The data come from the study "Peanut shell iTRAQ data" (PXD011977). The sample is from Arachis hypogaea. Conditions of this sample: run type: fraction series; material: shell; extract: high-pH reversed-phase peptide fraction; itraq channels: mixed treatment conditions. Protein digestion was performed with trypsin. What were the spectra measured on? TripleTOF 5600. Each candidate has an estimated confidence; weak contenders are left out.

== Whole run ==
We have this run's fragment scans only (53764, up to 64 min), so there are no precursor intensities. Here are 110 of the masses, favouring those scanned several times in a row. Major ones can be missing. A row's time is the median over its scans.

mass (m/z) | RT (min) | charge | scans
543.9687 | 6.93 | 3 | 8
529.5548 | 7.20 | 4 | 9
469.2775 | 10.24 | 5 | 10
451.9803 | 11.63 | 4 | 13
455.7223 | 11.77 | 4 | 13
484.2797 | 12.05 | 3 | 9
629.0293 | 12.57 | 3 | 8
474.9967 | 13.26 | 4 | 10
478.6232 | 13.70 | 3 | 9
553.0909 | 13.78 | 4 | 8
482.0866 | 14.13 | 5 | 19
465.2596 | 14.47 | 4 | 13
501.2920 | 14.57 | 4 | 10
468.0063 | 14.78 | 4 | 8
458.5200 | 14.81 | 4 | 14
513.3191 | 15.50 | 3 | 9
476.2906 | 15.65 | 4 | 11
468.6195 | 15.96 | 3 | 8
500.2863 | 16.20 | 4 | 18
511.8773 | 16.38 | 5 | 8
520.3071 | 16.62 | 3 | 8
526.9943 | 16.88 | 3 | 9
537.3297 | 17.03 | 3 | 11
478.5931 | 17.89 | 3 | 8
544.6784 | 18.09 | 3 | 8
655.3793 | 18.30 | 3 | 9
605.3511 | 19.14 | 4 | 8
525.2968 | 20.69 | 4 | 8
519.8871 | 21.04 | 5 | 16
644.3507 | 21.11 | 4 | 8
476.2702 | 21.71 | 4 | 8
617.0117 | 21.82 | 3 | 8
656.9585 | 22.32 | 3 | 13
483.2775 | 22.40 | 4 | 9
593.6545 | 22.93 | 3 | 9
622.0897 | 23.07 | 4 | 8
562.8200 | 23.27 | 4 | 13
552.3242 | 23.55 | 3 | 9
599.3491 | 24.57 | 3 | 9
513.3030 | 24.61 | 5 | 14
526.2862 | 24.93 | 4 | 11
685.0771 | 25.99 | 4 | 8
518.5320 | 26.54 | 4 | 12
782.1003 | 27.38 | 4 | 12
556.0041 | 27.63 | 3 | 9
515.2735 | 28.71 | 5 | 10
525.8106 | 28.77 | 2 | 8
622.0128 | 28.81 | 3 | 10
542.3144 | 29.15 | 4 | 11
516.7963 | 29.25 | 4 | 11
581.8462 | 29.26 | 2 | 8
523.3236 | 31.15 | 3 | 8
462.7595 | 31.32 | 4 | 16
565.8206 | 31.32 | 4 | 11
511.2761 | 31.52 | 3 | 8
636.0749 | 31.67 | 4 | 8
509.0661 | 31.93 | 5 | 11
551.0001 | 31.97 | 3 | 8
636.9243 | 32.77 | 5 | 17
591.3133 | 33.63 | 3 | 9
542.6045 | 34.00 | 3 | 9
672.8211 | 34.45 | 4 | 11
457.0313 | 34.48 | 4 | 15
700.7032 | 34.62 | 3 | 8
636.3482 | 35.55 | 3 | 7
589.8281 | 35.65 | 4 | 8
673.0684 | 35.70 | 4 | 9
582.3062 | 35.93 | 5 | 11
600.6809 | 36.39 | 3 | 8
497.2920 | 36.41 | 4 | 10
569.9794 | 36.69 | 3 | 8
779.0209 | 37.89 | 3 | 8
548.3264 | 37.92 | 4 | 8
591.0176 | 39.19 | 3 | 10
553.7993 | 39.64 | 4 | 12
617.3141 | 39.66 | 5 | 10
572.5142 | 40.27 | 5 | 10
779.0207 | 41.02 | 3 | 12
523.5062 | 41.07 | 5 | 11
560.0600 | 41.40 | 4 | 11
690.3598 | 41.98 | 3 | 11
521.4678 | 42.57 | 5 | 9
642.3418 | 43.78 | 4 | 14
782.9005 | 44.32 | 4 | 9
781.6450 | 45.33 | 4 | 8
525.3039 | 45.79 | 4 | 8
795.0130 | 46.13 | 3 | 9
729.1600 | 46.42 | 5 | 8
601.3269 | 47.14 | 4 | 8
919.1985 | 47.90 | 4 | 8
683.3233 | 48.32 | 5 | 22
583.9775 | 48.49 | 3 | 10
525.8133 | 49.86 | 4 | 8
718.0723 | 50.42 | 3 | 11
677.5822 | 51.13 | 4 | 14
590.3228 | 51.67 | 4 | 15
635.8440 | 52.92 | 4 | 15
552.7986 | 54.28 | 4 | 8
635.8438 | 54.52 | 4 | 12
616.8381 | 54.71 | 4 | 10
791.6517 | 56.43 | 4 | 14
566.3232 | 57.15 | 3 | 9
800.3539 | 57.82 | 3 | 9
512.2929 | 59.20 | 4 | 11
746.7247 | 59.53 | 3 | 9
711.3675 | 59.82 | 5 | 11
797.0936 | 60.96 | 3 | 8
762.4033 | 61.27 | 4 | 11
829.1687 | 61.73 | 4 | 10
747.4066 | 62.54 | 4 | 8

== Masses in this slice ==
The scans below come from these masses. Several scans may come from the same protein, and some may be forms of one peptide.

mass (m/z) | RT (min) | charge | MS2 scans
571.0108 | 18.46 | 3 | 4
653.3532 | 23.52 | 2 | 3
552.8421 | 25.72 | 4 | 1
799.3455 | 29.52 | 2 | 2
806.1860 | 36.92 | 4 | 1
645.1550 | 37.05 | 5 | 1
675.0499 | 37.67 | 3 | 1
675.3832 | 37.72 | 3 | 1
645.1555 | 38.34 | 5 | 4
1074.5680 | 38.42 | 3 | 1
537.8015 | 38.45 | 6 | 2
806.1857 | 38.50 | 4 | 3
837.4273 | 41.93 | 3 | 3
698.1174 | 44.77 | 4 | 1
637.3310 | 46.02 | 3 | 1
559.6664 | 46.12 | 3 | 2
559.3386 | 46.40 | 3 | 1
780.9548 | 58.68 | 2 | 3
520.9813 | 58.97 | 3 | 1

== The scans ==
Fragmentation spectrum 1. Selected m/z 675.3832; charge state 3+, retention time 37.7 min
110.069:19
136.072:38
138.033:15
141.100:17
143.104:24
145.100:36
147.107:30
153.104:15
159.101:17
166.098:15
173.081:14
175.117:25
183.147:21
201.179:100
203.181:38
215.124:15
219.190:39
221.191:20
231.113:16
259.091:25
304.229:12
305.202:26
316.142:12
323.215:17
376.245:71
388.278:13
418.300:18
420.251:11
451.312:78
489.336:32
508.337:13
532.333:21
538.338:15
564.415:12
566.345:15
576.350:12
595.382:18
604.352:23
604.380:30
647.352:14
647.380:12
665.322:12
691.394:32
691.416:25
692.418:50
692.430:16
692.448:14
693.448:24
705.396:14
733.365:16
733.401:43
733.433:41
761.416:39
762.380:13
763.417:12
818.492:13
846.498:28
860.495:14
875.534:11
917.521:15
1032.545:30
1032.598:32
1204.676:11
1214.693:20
Putative IDs: {"[iTRAQ8plex]-ALDEIADISVPGSK[iTRAQ8plex] selected as M+1": "99%"}
From: tRNA ligase phosphodiesterase domain-containing protein (Ahy_B03g068479, A0A445AA80)
Peak identities:
mz,ion
376.245,b(1)
451.312,y(1)
489.336,b(2)
595.382,y(3)
604.352,b(3)
692.430,y(4)
733.401,b(4)
818.492,a(5)
846.498,b(5)
917.521,b(6)
1032.545,b(7)

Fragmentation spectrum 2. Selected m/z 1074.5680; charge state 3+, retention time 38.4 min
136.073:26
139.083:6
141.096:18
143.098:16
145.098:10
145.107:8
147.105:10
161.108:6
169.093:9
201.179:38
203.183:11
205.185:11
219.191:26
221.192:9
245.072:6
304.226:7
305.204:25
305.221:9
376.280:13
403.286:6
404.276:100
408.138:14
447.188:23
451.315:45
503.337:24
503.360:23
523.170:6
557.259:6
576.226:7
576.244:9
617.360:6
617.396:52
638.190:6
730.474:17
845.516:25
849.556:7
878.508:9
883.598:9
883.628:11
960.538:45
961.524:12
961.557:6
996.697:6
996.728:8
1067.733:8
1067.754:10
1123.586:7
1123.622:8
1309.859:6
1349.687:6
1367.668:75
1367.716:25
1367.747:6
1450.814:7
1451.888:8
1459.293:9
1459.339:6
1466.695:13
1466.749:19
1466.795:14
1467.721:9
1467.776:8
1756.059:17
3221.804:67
Putative IDs: {"[iTRAQ8plex]-VVNIDDYEDVPAYDELALK[iTRAQ8plex]K[iTRAQ8plex]": "99%"}
From: Cysteine proteinase (Ahy_A06g030910, A0A445CXS3)
Peak identities:
mz,ion
376.280,a(1)
404.276,b(1)
408.138,internal DYE
447.188,internal PAYD
451.315,y(1)
523.170,internal DDYE
576.226,internal PAYDE
617.396,b(3)
730.474,b(4)
845.516,b(5)
883.628,y(2)
960.538,b(6)
996.697,y(3)
1067.733,y(4)
1123.586,b(7)
1309.859,y(6)
1367.668,b(9)
1466.749,b(10)
1756.059,y(10)

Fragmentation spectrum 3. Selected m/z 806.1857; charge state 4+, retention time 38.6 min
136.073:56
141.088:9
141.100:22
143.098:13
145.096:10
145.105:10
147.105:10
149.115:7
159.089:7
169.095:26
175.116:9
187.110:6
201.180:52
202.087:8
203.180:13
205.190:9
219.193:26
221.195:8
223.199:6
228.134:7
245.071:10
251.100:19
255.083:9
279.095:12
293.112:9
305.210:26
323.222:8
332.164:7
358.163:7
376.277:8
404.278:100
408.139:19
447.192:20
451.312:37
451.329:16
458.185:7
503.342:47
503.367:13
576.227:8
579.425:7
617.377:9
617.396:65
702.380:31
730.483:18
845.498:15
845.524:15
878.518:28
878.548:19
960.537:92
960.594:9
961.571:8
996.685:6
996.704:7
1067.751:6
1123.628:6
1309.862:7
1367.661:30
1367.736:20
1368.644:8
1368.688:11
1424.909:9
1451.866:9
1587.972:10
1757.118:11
The same neutral mass as scan 2, at another charge and at about the same time. Shared peaks include that scan's b(4), b(5), b(6), b(9), y(1), y(3), y(4) and y(6).
Putative IDs: {"[iTRAQ8plex]-VVNIDDYEDVPAYDELALK[iTRAQ8plex]K[iTRAQ8plex]": "99%"}
From: Cysteine proteinase (Ahy_A06g030910, A0A445CXS3)
Peak identities:
mz,ion
141.100,internal PA-CO
169.095,internal PA
228.134,internal NI
251.100,internal DY-CO
279.095,internal DY
293.112,internal YE
358.163,internal DEL
404.278,b(1)
408.139,internal DYE
451.312,y(1)
458.185,internal NIDD
503.342,b(2)
576.227,internal PAYDE
617.396,b(3)
730.483,b(4)
845.498,b(5)
878.518,y(10)²⁺
960.537,b(6)
996.704,y(3)
1067.751,y(4)
1309.862,y(6)
1367.661,b(9)
1424.909,y(7)
1587.972,y(8)

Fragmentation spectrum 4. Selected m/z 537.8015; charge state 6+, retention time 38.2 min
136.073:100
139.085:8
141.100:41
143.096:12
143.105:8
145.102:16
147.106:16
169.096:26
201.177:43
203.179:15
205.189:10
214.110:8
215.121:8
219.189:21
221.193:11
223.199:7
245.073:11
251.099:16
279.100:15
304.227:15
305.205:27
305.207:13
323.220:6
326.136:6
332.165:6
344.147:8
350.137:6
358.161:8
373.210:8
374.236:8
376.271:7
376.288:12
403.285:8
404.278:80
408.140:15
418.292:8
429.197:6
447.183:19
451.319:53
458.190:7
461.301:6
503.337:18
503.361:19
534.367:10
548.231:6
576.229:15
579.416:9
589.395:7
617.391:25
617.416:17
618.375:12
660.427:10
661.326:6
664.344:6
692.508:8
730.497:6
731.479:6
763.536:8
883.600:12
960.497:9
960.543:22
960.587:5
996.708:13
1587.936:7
The same neutral mass as scan 3, at another charge and at about the same time. The peaks in common include that scan's b(1), b(3), b(6), y(1) and y(3).
Putative IDs: {"[iTRAQ8plex]-VVNIDDYEDVPAYDELALK[iTRAQ8plex]K[iTRAQ8plex]": "90%"}
From: Cysteine proteinase (Ahy_A06g030910, A0A445CXS3)
Peak identities:
mz,ion
344.147,internal IDD
350.137,internal AYD
358.161,internal DEL
376.288,a(1)
404.278,b(1)
408.140,internal DYE
429.197,internal DELA
447.183,internal PAYD
451.319,y(1)
458.190,internal NIDD
534.367,y(4)²⁺
576.229,internal PAYDE
589.395,a(3)
617.391,b(3)
960.543,b(6)
996.708,y(3)
1587.936,y(8)

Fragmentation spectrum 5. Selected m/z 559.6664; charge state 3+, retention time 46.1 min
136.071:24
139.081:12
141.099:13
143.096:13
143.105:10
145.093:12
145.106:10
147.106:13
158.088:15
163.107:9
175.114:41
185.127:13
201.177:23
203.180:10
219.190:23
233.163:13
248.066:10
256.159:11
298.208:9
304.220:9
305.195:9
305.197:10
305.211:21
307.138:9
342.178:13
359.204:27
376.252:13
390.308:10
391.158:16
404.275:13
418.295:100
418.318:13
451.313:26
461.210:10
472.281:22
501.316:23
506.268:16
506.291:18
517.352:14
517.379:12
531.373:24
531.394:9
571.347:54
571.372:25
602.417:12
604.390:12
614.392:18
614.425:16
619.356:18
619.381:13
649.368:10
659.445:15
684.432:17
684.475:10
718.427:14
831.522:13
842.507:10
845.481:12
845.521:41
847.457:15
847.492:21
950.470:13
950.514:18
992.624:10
Putative IDs: {"[iTRAQ8plex]-IIAGADFIVIPSR selected as M+1": "99%"}
From: Starch synthase, chloroplastic/amyloplastic (DS421_19g656760, A0A6B9VB09)
Peak identities:
mz,ion
305.211,intact tag
342.178,y(3)-NH3
359.204,y(3)
390.308,a(1)
391.158,internal GADF
418.295,b(1)
472.281,y(4)
531.373,b(2)
571.347,y(5)
602.417,b(3)
659.445,b(4)
684.432,y(6)
831.522,y(7)

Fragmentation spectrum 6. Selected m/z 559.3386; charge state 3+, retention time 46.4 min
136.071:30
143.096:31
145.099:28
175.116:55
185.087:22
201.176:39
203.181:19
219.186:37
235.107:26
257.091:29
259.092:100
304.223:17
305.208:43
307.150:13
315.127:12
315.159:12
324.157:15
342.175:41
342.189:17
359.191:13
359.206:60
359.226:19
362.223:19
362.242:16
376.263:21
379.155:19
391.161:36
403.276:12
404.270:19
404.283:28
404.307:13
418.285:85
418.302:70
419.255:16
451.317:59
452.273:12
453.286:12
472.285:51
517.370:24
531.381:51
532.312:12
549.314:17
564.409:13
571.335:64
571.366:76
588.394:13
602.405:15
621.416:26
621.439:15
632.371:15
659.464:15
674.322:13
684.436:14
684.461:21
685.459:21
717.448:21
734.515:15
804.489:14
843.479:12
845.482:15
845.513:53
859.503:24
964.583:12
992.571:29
Putative IDs: {"[iTRAQ8plex]-IIAGADFIVIPSR": "99%"}
From: Starch synthase, chloroplastic/amyloplastic (DS421_19g656760, A0A6B9VB09)
Peak identities:
mz,ion
175.116,y(1)
342.175,y(3)-NH3
359.206,y(3)
391.161,internal GADF
418.302,b(1)
472.285,y(4)
531.381,b(2)
571.366,y(5)
684.436,y(6)
845.513,b(6)
964.583,a(7)
992.571,b(7)

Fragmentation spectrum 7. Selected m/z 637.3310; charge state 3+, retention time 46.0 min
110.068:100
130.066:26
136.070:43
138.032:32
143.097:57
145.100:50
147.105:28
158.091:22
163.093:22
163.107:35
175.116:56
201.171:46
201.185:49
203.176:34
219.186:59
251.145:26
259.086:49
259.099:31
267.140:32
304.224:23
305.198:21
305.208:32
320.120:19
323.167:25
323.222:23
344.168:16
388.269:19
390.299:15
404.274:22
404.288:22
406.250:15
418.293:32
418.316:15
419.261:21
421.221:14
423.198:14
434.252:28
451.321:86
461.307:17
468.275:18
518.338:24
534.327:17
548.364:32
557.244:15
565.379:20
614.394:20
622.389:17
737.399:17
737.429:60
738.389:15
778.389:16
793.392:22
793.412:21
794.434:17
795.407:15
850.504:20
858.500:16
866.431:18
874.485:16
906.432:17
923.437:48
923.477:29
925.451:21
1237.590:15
Putative IDs: {"[iTRAQ8plex]-IFGDLHGQFGDLMR": "99%"}
From: Serine/threonine-protein phosphatase (Ahy_B08g093826, A0A444Y729)
Peak identities:
mz,ion
110.068,H immonium
158.091,y(1)-NH3
175.116,y(1)
390.299,a(1)
418.293,b(1)
622.389,b(3)
737.399,b(4)
850.504,b(5)
866.431,y(7)
923.437,y(8)

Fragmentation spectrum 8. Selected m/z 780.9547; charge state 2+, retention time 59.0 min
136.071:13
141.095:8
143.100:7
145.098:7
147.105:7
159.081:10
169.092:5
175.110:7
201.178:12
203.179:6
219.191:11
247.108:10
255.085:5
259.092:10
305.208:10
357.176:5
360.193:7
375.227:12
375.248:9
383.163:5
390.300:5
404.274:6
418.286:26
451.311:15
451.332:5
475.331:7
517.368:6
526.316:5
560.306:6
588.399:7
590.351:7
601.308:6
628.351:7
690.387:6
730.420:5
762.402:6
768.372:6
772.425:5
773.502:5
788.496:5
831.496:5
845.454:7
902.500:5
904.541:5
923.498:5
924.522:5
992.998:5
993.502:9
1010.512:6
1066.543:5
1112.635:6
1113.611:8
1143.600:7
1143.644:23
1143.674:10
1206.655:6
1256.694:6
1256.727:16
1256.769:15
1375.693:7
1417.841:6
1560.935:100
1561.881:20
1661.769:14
Putative IDs: {"[iTRAQ8plex]-IGIAEALVDSLR": "90%"}
From: Armadillo repeat-containing protein (Ahy_B10g106459, A0A444XAY4)
Peak identities:
mz,ion
390.300,a(1)
588.399,b(3)
788.496,b(5)
902.500,y(8)
1143.644,y(11)
1560.935,precursor

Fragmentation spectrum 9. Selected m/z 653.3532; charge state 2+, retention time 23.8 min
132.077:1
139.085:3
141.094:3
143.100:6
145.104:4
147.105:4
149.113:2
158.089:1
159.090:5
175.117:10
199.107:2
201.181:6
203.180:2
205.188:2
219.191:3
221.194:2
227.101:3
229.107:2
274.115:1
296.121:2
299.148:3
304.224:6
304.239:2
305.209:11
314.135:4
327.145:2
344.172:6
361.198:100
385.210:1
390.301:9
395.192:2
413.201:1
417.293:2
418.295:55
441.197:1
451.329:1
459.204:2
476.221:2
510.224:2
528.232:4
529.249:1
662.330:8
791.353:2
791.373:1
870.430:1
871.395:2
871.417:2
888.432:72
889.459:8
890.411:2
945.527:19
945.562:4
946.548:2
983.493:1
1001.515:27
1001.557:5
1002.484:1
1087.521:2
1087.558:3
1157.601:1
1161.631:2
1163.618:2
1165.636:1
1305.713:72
Putative IDs: {"[iTRAQ8plex]-LPESVDWR": "99%"}
From: Cysteine proteinase (Ahy_A06g030910, A0A445CXS3)
Peak identities:
mz,ion
159.090,W immonium
175.117,y(1)
314.135,internal PES
344.172,y(2)-NH3
361.198,y(2)
390.301,a(1)
413.201,internal PESV
418.295,b(1)
459.204,y(3)-NH3
476.221,y(3)
528.232,internal PESVD
662.330,y(5)
791.373,y(6)
871.395,y(7)-NH3
888.432,y(7)
945.527,b(6)
1305.713,precursor

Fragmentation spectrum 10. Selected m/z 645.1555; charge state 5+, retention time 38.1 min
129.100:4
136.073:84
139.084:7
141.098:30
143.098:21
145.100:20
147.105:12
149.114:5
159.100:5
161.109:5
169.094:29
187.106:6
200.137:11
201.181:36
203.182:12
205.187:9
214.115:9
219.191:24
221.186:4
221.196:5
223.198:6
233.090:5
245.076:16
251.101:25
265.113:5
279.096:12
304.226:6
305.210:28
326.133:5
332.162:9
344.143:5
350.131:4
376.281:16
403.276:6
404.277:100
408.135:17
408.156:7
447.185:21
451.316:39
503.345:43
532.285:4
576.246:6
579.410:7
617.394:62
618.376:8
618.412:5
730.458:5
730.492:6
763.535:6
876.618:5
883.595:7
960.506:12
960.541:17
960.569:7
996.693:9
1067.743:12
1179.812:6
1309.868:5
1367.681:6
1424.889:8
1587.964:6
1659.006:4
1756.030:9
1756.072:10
The same neutral mass as scan 4, at another charge and at about the same time. Recurring here: that scan's b(1), b(3), b(6), y(1), y(3) and y(8).
Putative IDs: {"[iTRAQ8plex]-VVNIDDYEDVPAYDELALK[iTRAQ8plex]K[iTRAQ8plex]": "99%"}
From: Cysteine proteinase (Ahy_A06g030910, A0A445CXS3)
Peak identities:
mz,ion
136.073,Y immonium
245.076,internal ED
251.101,internal DY-CO
279.096,internal DY
332.162,internal PAY
344.143,internal IDD
376.281,a(1)
404.277,b(1)
447.185,internal PAYD
451.316,y(1)
503.345,b(2)
617.394,b(3)
960.541,b(6)
996.693,y(3)
1067.743,y(4)
1309.868,y(6)
1367.681,b(9)
1424.889,y(7)
1587.964,y(8)
1659.006,y(9)
1756.030,y(10)

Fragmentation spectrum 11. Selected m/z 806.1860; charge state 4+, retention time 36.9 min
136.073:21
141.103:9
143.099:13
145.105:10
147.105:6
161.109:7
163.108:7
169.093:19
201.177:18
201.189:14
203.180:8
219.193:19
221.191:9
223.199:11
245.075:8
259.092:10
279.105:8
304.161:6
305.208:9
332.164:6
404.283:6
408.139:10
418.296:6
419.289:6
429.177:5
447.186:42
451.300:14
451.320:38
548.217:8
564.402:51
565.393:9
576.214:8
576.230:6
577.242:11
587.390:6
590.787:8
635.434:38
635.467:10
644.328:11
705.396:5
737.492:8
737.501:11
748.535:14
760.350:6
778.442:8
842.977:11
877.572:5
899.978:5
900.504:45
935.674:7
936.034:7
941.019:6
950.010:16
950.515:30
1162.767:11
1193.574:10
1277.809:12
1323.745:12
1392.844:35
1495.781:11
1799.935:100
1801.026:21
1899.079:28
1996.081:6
Putative IDs: {"[iTRAQ8plex]-K[iTRAQ8plex]VVNIDDYEDVPAYDELALK[iTRAQ8plex]": "99%"}
From: Cysteine proteinase (Ahy_A06g030910, A0A445CXS3)
Peak identities:
mz,ion
136.073,Y immonium
245.075,internal ED
408.139,internal DYE
447.186,internal PAYD
451.320,y(1)
564.402,y(2)
576.230,internal PAYDE
635.434,y(3)
737.501,b(1)
748.535,y(4)
778.442,b(8)²⁺
842.977,b(9)²⁺
877.572,y(5)
941.019,b(11)-H2O²⁺
950.010,b(11)²⁺
950.515,b(11)²⁺+i
1162.767,b(5)
1277.809,b(6)
1323.745,y(9)
1392.844,b(7)
1799.935,b(10)
1996.081,b(12)

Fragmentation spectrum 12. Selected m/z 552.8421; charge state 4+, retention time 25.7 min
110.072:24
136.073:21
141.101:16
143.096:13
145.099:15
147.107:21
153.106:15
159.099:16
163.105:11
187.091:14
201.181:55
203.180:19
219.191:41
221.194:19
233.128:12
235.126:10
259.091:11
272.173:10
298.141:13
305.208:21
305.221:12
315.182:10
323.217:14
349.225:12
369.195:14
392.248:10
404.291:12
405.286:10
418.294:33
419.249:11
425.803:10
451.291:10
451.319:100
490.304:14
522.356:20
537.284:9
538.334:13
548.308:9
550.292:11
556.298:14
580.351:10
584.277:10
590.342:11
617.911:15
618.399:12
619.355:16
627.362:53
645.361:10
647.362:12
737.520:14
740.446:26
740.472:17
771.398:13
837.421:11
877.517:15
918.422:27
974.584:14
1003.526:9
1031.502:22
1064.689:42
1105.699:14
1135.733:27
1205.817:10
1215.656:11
Putative IDs: {"[iTRAQ8plex]-K[iTRAQ8plex]LVDAVPHLAGLNPR": "99%"}
From: Cleavage and polyadenylation specificity factor 160 kDa subunit (Ahy_B05g074157, A0A444YY22)
Peak identities:
mz,ion
110.072,H immonium
272.173,y(2)
369.195,y(3)-NH3
425.803,b(2)²⁺
490.304,b(8)³⁺
617.911,b(6)²⁺
627.362,y(6)
737.520,b(1)
740.446,y(7)
877.517,y(8)
1064.689,b(4)
1135.733,b(5)

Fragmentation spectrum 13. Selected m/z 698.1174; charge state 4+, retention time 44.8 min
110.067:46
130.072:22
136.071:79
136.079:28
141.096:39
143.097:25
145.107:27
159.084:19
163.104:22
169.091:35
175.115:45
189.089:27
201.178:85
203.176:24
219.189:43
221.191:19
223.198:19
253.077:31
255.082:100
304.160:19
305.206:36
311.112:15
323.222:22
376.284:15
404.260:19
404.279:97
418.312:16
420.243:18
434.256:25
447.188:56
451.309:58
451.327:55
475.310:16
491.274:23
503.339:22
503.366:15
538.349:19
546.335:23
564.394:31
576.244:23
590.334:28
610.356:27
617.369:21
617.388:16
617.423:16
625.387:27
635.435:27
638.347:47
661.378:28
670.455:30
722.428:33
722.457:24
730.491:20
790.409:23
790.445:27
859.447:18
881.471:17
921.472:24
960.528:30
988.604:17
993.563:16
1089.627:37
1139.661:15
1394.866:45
Compared with scan 2, the neutral mass is about 432.24 Da lighter. Recurring here: scan 2's b(1), b(3) and b(6).
Putative IDs: {"[iTRAQ8plex]-VVNIDDYEDVPAYDELALK[iTRAQ8plex]": "90%"}
From: Cysteine proteinase (Ahy_A06g030910, A0A445CXS3)
Peak identities:
mz,ion
376.284,a(1)
404.279,b(1)
564.394,y(2)
617.388,b(3)
617.423,y(3)-H2O
635.435,y(3)
960.528,b(6)

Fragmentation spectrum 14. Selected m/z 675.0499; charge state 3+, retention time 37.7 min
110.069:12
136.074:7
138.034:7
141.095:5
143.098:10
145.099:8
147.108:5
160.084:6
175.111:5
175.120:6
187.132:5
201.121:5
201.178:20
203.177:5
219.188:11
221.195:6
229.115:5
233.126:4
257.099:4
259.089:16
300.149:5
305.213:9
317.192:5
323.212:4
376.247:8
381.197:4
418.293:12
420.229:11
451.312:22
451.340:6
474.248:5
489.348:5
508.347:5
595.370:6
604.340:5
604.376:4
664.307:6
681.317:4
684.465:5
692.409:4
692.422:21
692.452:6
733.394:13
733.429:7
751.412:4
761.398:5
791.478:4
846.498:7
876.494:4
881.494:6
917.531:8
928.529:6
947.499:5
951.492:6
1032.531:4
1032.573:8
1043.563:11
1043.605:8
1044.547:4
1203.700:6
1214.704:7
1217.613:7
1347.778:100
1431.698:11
Putative IDs: {"[iTRAQ8plex]-ALDEIADISVPGSK[iTRAQ8plex]": "99%"}
From: tRNA ligase phosphodiesterase domain-containing protein (Ahy_B03g068479, A0A445AA80)
Peak identities:
mz,ion
305.213,intact tag
376.247,b(1)
451.312,y(1)
595.370,y(3)
692.422,y(4)
733.394,b(4)
791.478,y(5)
846.498,b(5)
917.531,b(6)
1032.531,b(7)

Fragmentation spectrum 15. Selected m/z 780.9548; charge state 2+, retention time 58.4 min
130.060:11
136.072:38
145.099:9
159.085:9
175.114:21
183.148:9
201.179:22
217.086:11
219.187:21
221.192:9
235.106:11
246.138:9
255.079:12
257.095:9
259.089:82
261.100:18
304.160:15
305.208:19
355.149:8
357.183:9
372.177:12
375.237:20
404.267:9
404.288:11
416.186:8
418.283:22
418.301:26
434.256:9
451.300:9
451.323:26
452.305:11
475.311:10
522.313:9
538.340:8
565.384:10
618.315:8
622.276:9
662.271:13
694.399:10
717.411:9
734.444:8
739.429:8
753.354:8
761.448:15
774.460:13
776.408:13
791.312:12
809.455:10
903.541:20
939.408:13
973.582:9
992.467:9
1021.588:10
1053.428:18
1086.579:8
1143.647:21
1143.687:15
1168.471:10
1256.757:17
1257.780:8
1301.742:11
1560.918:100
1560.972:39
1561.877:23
Putative IDs: {"[iTRAQ8plex]-IGIAEALVDSLR": "90%"}
From: Armadillo repeat-containing protein (Ahy_B10g106459, A0A444XAY4)
Peak identities:
mz,ion
375.237,y(3)
418.301,b(1)
475.311,b(2)
1143.647,y(11)
1560.918,precursor

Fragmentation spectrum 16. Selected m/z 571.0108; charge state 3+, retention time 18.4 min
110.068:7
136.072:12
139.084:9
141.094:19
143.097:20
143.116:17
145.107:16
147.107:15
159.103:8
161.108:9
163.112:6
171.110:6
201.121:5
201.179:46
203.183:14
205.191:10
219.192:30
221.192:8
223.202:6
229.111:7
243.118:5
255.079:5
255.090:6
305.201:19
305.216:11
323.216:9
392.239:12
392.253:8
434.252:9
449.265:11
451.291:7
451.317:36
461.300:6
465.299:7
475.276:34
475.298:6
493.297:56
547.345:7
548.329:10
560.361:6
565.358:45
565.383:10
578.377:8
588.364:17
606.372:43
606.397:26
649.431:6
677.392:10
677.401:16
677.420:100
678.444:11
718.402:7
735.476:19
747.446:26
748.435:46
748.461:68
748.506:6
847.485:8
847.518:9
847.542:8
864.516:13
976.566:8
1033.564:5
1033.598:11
Putative IDs: {"[iTRAQ8plex]-STIAAVEGINK[iTRAQ8plex]": "99%"}
From: Cysteine proteinase (Ahy_A06g030910, A0A445CXS3)
Peak identities:
mz,ion
305.216,intact tag
392.239,b(1)
451.317,y(1)
465.299,a(2)
475.276,b(2)-H2O
493.297,b(2)
548.329,y(2)-NH3
565.358,y(2)
578.377,a(3)
588.364,b(3)-H2O
606.372,b(3)
677.420,b(4)
678.444,y(3)
735.476,y(4)
748.461,b(5)
847.485,y(5)-NH3
847.518,b(6)
864.516,y(5)
976.566,b(7)
1033.598,b(8)

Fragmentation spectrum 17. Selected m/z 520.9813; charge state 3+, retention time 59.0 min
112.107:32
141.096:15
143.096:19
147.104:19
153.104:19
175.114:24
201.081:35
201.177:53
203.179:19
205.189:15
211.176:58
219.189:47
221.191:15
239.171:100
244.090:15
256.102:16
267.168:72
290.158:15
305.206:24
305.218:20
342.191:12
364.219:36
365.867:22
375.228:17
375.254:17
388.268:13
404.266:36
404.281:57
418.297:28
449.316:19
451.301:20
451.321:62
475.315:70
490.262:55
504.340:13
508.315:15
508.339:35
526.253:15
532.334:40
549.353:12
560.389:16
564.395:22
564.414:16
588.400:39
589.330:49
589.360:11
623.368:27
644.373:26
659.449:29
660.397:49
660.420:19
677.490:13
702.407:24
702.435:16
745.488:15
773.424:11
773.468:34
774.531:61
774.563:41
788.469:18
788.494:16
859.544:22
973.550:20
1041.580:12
Same neutral mass as scan 15, in a different charge state. The peaks in common include that scan's b(1), b(2) and y(3).
Putative IDs: {"[iTRAQ8plex]-IGIAEALVDSLR": "99%"}
From: Armadillo repeat-containing protein (Ahy_B10g106459, A0A444XAY4)
Peak identities:
mz,ion
375.228,y(3)
418.297,b(1)
475.315,b(2)
490.262,y(4)
588.400,b(3)
589.330,y(5)
659.449,b(4)
702.407,y(6)
788.494,b(5)
973.550,y(9)

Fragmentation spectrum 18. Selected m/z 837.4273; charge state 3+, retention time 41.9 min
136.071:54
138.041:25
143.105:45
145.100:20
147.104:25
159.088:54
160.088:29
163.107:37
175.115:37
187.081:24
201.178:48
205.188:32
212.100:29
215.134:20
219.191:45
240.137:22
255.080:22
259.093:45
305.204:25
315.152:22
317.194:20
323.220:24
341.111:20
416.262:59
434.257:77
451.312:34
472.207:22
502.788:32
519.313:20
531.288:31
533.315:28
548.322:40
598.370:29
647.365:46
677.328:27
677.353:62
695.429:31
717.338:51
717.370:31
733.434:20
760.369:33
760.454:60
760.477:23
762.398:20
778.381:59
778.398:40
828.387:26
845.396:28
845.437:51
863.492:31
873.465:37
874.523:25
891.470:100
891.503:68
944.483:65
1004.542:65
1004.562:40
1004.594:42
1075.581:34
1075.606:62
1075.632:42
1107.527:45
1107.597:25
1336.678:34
Putative IDs: {"[iTRAQ8plex]-ENETLLAVGTAYVQGEDVAAR": "99%"}
From: Cleavage and polyadenylation specificity factor 160 kDa subunit (Ahy_B05g074157, A0A444YY22)
Peak identities:
mz,ion
317.194,y(3)
416.262,y(4)
434.257,b(1)
531.288,y(5)
677.353,b(3)
760.369,b(4)-H2O
778.381,b(4)
828.387,y(8)-NH3
845.396,y(8)
873.465,b(5)-H2O
891.470,b(5)
944.483,y(9)
1004.562,b(6)
1075.606,b(7)
1107.527,y(10)

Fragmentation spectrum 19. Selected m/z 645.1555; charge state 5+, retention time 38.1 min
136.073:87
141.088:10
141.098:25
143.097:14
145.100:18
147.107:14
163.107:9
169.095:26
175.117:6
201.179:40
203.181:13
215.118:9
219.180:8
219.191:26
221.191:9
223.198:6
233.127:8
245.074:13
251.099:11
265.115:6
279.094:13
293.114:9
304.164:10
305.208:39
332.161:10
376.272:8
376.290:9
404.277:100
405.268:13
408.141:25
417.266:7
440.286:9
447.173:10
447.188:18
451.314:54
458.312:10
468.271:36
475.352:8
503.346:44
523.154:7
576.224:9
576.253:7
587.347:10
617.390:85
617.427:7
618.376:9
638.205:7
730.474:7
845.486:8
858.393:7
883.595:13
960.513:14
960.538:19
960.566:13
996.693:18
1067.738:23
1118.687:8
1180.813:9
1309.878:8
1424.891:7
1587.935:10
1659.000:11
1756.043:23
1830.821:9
The same precursor as scan 10 and at about the same time. The peaks in common include scan 10's y(1), y(3), y(4), y(6), y(7), y(8), y(9) and y(10).
Putative IDs: {"[iTRAQ8plex]-VVNIDDYEDVPAYDELALK[iTRAQ8plex]K[iTRAQ8plex]": "99%"}
From: Cysteine proteinase (Ahy_A06g030910, A0A445CXS3)
Peak identities:
mz,ion
332.161,internal PAY
376.290,a(1)
404.277,b(1)
408.141,internal DYE
447.188,internal PAYD
451.314,y(1)
475.352,a(2)
503.346,b(2)
576.224,internal PAYDE
617.390,b(3)
617.427,internal ALK[iTRAQ8plex]
730.474,b(4)
960.538,b(6)
996.693,y(3)
1067.738,y(4)
1180.813,y(5)
1309.878,y(6)
1424.891,y(7)
1587.935,y(8)
1659.000,y(9)
1756.043,y(10)

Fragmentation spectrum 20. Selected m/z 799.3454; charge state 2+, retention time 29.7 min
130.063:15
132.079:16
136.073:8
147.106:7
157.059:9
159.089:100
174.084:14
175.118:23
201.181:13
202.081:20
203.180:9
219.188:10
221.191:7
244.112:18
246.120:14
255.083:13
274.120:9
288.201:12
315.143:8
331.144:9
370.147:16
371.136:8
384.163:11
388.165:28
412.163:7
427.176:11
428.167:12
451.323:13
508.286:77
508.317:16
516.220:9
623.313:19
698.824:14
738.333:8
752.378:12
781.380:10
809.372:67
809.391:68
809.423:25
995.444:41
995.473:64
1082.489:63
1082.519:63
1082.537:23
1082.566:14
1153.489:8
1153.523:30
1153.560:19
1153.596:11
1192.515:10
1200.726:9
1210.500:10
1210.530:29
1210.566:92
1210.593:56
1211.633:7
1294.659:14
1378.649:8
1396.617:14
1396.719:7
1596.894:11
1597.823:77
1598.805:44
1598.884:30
Putative IDs: {"NSWGASWGEDGYIR": "99%"}
From: Cysteine proteinase (Ahy_A06g030910, A0A445CXS3)
Peak identities:
mz,ion
136.073,Y immonium
159.089,W immonium
175.118,y(1)
202.081,b(2)
288.201,y(2)
315.143,internal WGA
370.147,b(3)-H2O
371.136,b(3)-NH3
388.165,b(3)
427.176,b(4)-H2O
508.286,y(4)
516.220,b(5)
623.313,y(5)
698.824,y(12)²⁺
809.372,y(7)
995.444,y(8)
1082.489,y(9)
1153.523,y(10)
1192.515,y(11)-H2O
1210.566,y(11)
1396.617,y(12)

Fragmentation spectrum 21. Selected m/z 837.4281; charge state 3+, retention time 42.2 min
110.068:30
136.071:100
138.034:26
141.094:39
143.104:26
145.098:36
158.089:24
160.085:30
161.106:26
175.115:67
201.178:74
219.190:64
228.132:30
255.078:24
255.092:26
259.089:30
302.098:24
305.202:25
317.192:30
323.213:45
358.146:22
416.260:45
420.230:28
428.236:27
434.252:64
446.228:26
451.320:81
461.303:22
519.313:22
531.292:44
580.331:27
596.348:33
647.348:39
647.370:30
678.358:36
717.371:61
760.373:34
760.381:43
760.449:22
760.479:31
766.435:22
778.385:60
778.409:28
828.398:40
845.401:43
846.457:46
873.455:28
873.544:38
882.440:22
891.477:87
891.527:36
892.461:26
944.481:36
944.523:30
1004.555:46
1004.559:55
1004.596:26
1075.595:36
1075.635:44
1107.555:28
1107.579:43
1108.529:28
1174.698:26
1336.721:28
The same precursor as scan 18 and at about the same time. Shared peaks include scan 18's b(5), b(6), b(7), y(3), y(4), y(5), y(8) and y(9).
Putative IDs: {"[iTRAQ8plex]-ENETLLAVGTAYVQGEDVAAR": "99%"}
From: Cleavage and polyadenylation specificity factor 160 kDa subunit (Ahy_B05g074157, A0A444YY22)
Peak identities:
mz,ion
158.089,y(1)-NH3
228.132,internal AVG
302.098,internal GED
317.192,y(3)
416.260,y(4)
434.252,b(1)
531.292,y(5)
760.381,b(4)-H2O
778.385,b(4)
828.398,y(8)-NH3
845.401,y(8)
873.455,b(5)-H2O
891.477,b(5)
944.481,y(9)
1004.555,b(6)
1075.595,b(7)
1107.555,y(10)

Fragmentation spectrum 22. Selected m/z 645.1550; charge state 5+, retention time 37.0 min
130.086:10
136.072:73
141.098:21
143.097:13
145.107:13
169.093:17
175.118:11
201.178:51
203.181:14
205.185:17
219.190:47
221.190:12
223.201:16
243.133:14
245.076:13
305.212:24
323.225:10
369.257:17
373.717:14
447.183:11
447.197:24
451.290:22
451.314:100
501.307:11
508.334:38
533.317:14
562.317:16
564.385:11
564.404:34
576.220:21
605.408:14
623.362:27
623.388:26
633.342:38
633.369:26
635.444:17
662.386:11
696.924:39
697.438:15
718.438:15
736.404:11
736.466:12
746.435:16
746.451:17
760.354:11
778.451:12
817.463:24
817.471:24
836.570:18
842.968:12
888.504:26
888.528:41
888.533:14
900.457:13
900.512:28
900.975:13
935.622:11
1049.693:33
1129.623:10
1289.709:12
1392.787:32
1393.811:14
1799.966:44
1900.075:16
Same neutral mass as scan 11, in a different charge state and at about the same time. The peaks in common include that scan's b(8)²⁺, b(9)²⁺, b(10), y(1), y(2) and y(3).
Putative IDs: {"[iTRAQ8plex]-K[iTRAQ8plex]VVNIDDYEDVPAYDELALK[iTRAQ8plex]": "99%"}
From: Cysteine proteinase (Ahy_A06g030910, A0A445CXS3)
Peak identities:
mz,ion
305.212,intact tag
369.257,b(1)²⁺
451.314,y(1)
564.404,y(2)
635.444,y(3)
662.386,y(9)²⁺
696.924,b(7)²⁺
778.451,b(8)²⁺
836.570,b(2)
842.968,b(9)²⁺
1049.693,b(4)
1799.966,b(10)

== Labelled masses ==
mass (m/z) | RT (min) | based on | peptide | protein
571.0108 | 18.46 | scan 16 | [iTRAQ8plex]-STIAAVEGINK[iTRAQ8plex] | Cysteine proteinase (A0A445CXS3)
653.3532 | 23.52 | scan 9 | [iTRAQ8plex]-LPESVDWR | Cysteine proteinase (A0A445CXS3)
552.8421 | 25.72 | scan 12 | [iTRAQ8plex]-K[iTRAQ8plex]LVDAVPHLAGLNPR | Cleavage and polyadenylation specificity factor 160 kDa subunit (A0A444YY22)
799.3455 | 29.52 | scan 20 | NSWGASWGEDGYIR | Cysteine proteinase (A0A445CXS3)
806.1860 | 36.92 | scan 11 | [iTRAQ8plex]-K[iTRAQ8plex]VVNIDDYEDVPAYDELALK[iTRAQ8plex] | Cysteine proteinase (A0A445CXS3)
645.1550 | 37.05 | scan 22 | [iTRAQ8plex]-K[iTRAQ8plex]VVNIDDYEDVPAYDELALK[iTRAQ8plex] | Cysteine proteinase (A0A445CXS3)
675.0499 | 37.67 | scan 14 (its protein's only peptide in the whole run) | [iTRAQ8plex]-ALDEIADISVPGSK[iTRAQ8plex] | tRNA ligase phosphodiesterase domain-containing protein (A0A445AA80) (rests on one peptide)
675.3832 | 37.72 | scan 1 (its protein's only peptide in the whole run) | [iTRAQ8plex]-ALDEIADISVPGSK[iTRAQ8plex] selected as M+1 | tRNA ligase phosphodiesterase domain-containing protein (A0A445AA80) (rests on one peptide)
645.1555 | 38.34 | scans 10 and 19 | [iTRAQ8plex]-VVNIDDYEDVPAYDELALK[iTRAQ8plex]K[iTRAQ8plex] | Cysteine proteinase (A0A445CXS3)
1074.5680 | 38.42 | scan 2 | [iTRAQ8plex]-VVNIDDYEDVPAYDELALK[iTRAQ8plex]K[iTRAQ8plex] | Cysteine proteinase (A0A445CXS3)
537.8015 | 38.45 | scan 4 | [iTRAQ8plex]-VVNIDDYEDVPAYDELALK[iTRAQ8plex]K[iTRAQ8plex] | Cysteine proteinase (A0A445CXS3)
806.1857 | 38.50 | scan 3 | [iTRAQ8plex]-VVNIDDYEDVPAYDELALK[iTRAQ8plex]K[iTRAQ8plex] | Cysteine proteinase (A0A445CXS3)
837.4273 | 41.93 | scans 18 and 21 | [iTRAQ8plex]-ENETLLAVGTAYVQGEDVAAR | Cleavage and polyadenylation specificity factor 160 kDa subunit (A0A444YY22)
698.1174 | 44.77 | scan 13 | [iTRAQ8plex]-VVNIDDYEDVPAYDELALK[iTRAQ8plex] | Cysteine proteinase (A0A445CXS3)
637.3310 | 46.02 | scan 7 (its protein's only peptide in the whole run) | [iTRAQ8plex]-IFGDLHGQFGDLMR | Serine/threonine-protein phosphatase (A0A444Y729) (rests on one peptide)
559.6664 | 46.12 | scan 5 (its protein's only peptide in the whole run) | [iTRAQ8plex]-IIAGADFIVIPSR selected as M+1 | Starch synthase, chloroplastic/amyloplastic (A0A6B9VB09) (rests on one peptide)
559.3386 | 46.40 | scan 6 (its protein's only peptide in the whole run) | [iTRAQ8plex]-IIAGADFIVIPSR | Starch synthase, chloroplastic/amyloplastic (A0A6B9VB09) (rests on one peptide)
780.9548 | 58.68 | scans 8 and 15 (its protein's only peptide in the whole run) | [iTRAQ8plex]-IGIAEALVDSLR | Armadillo repeat-containing protein (A0A444XAY4) (rests on one peptide)
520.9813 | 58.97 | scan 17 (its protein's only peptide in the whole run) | [iTRAQ8plex]-IGIAEALVDSLR | Armadillo repeat-containing protein (A0A444XAY4) (rests on one peptide)

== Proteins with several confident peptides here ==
- Scans 2, 3, 4, 9, 10, 11, 13, 16, 19, 20 and 22: 6 peptides of Cysteine proteinase (Ahy_A06g030910, A0A445CXS3). These scans cover residues 139-146, 167-177, 243-263 and 319-332 of its 465 residues.
- Scans 12, 18 and 21: 2 peptides of Cleavage and polyadenylation specificity factor 160 kDa subunit (Ahy_B05g074157, A0A444YY22). These scans cover residues 1136-1156 and 1380-1394 of its 1458 residues.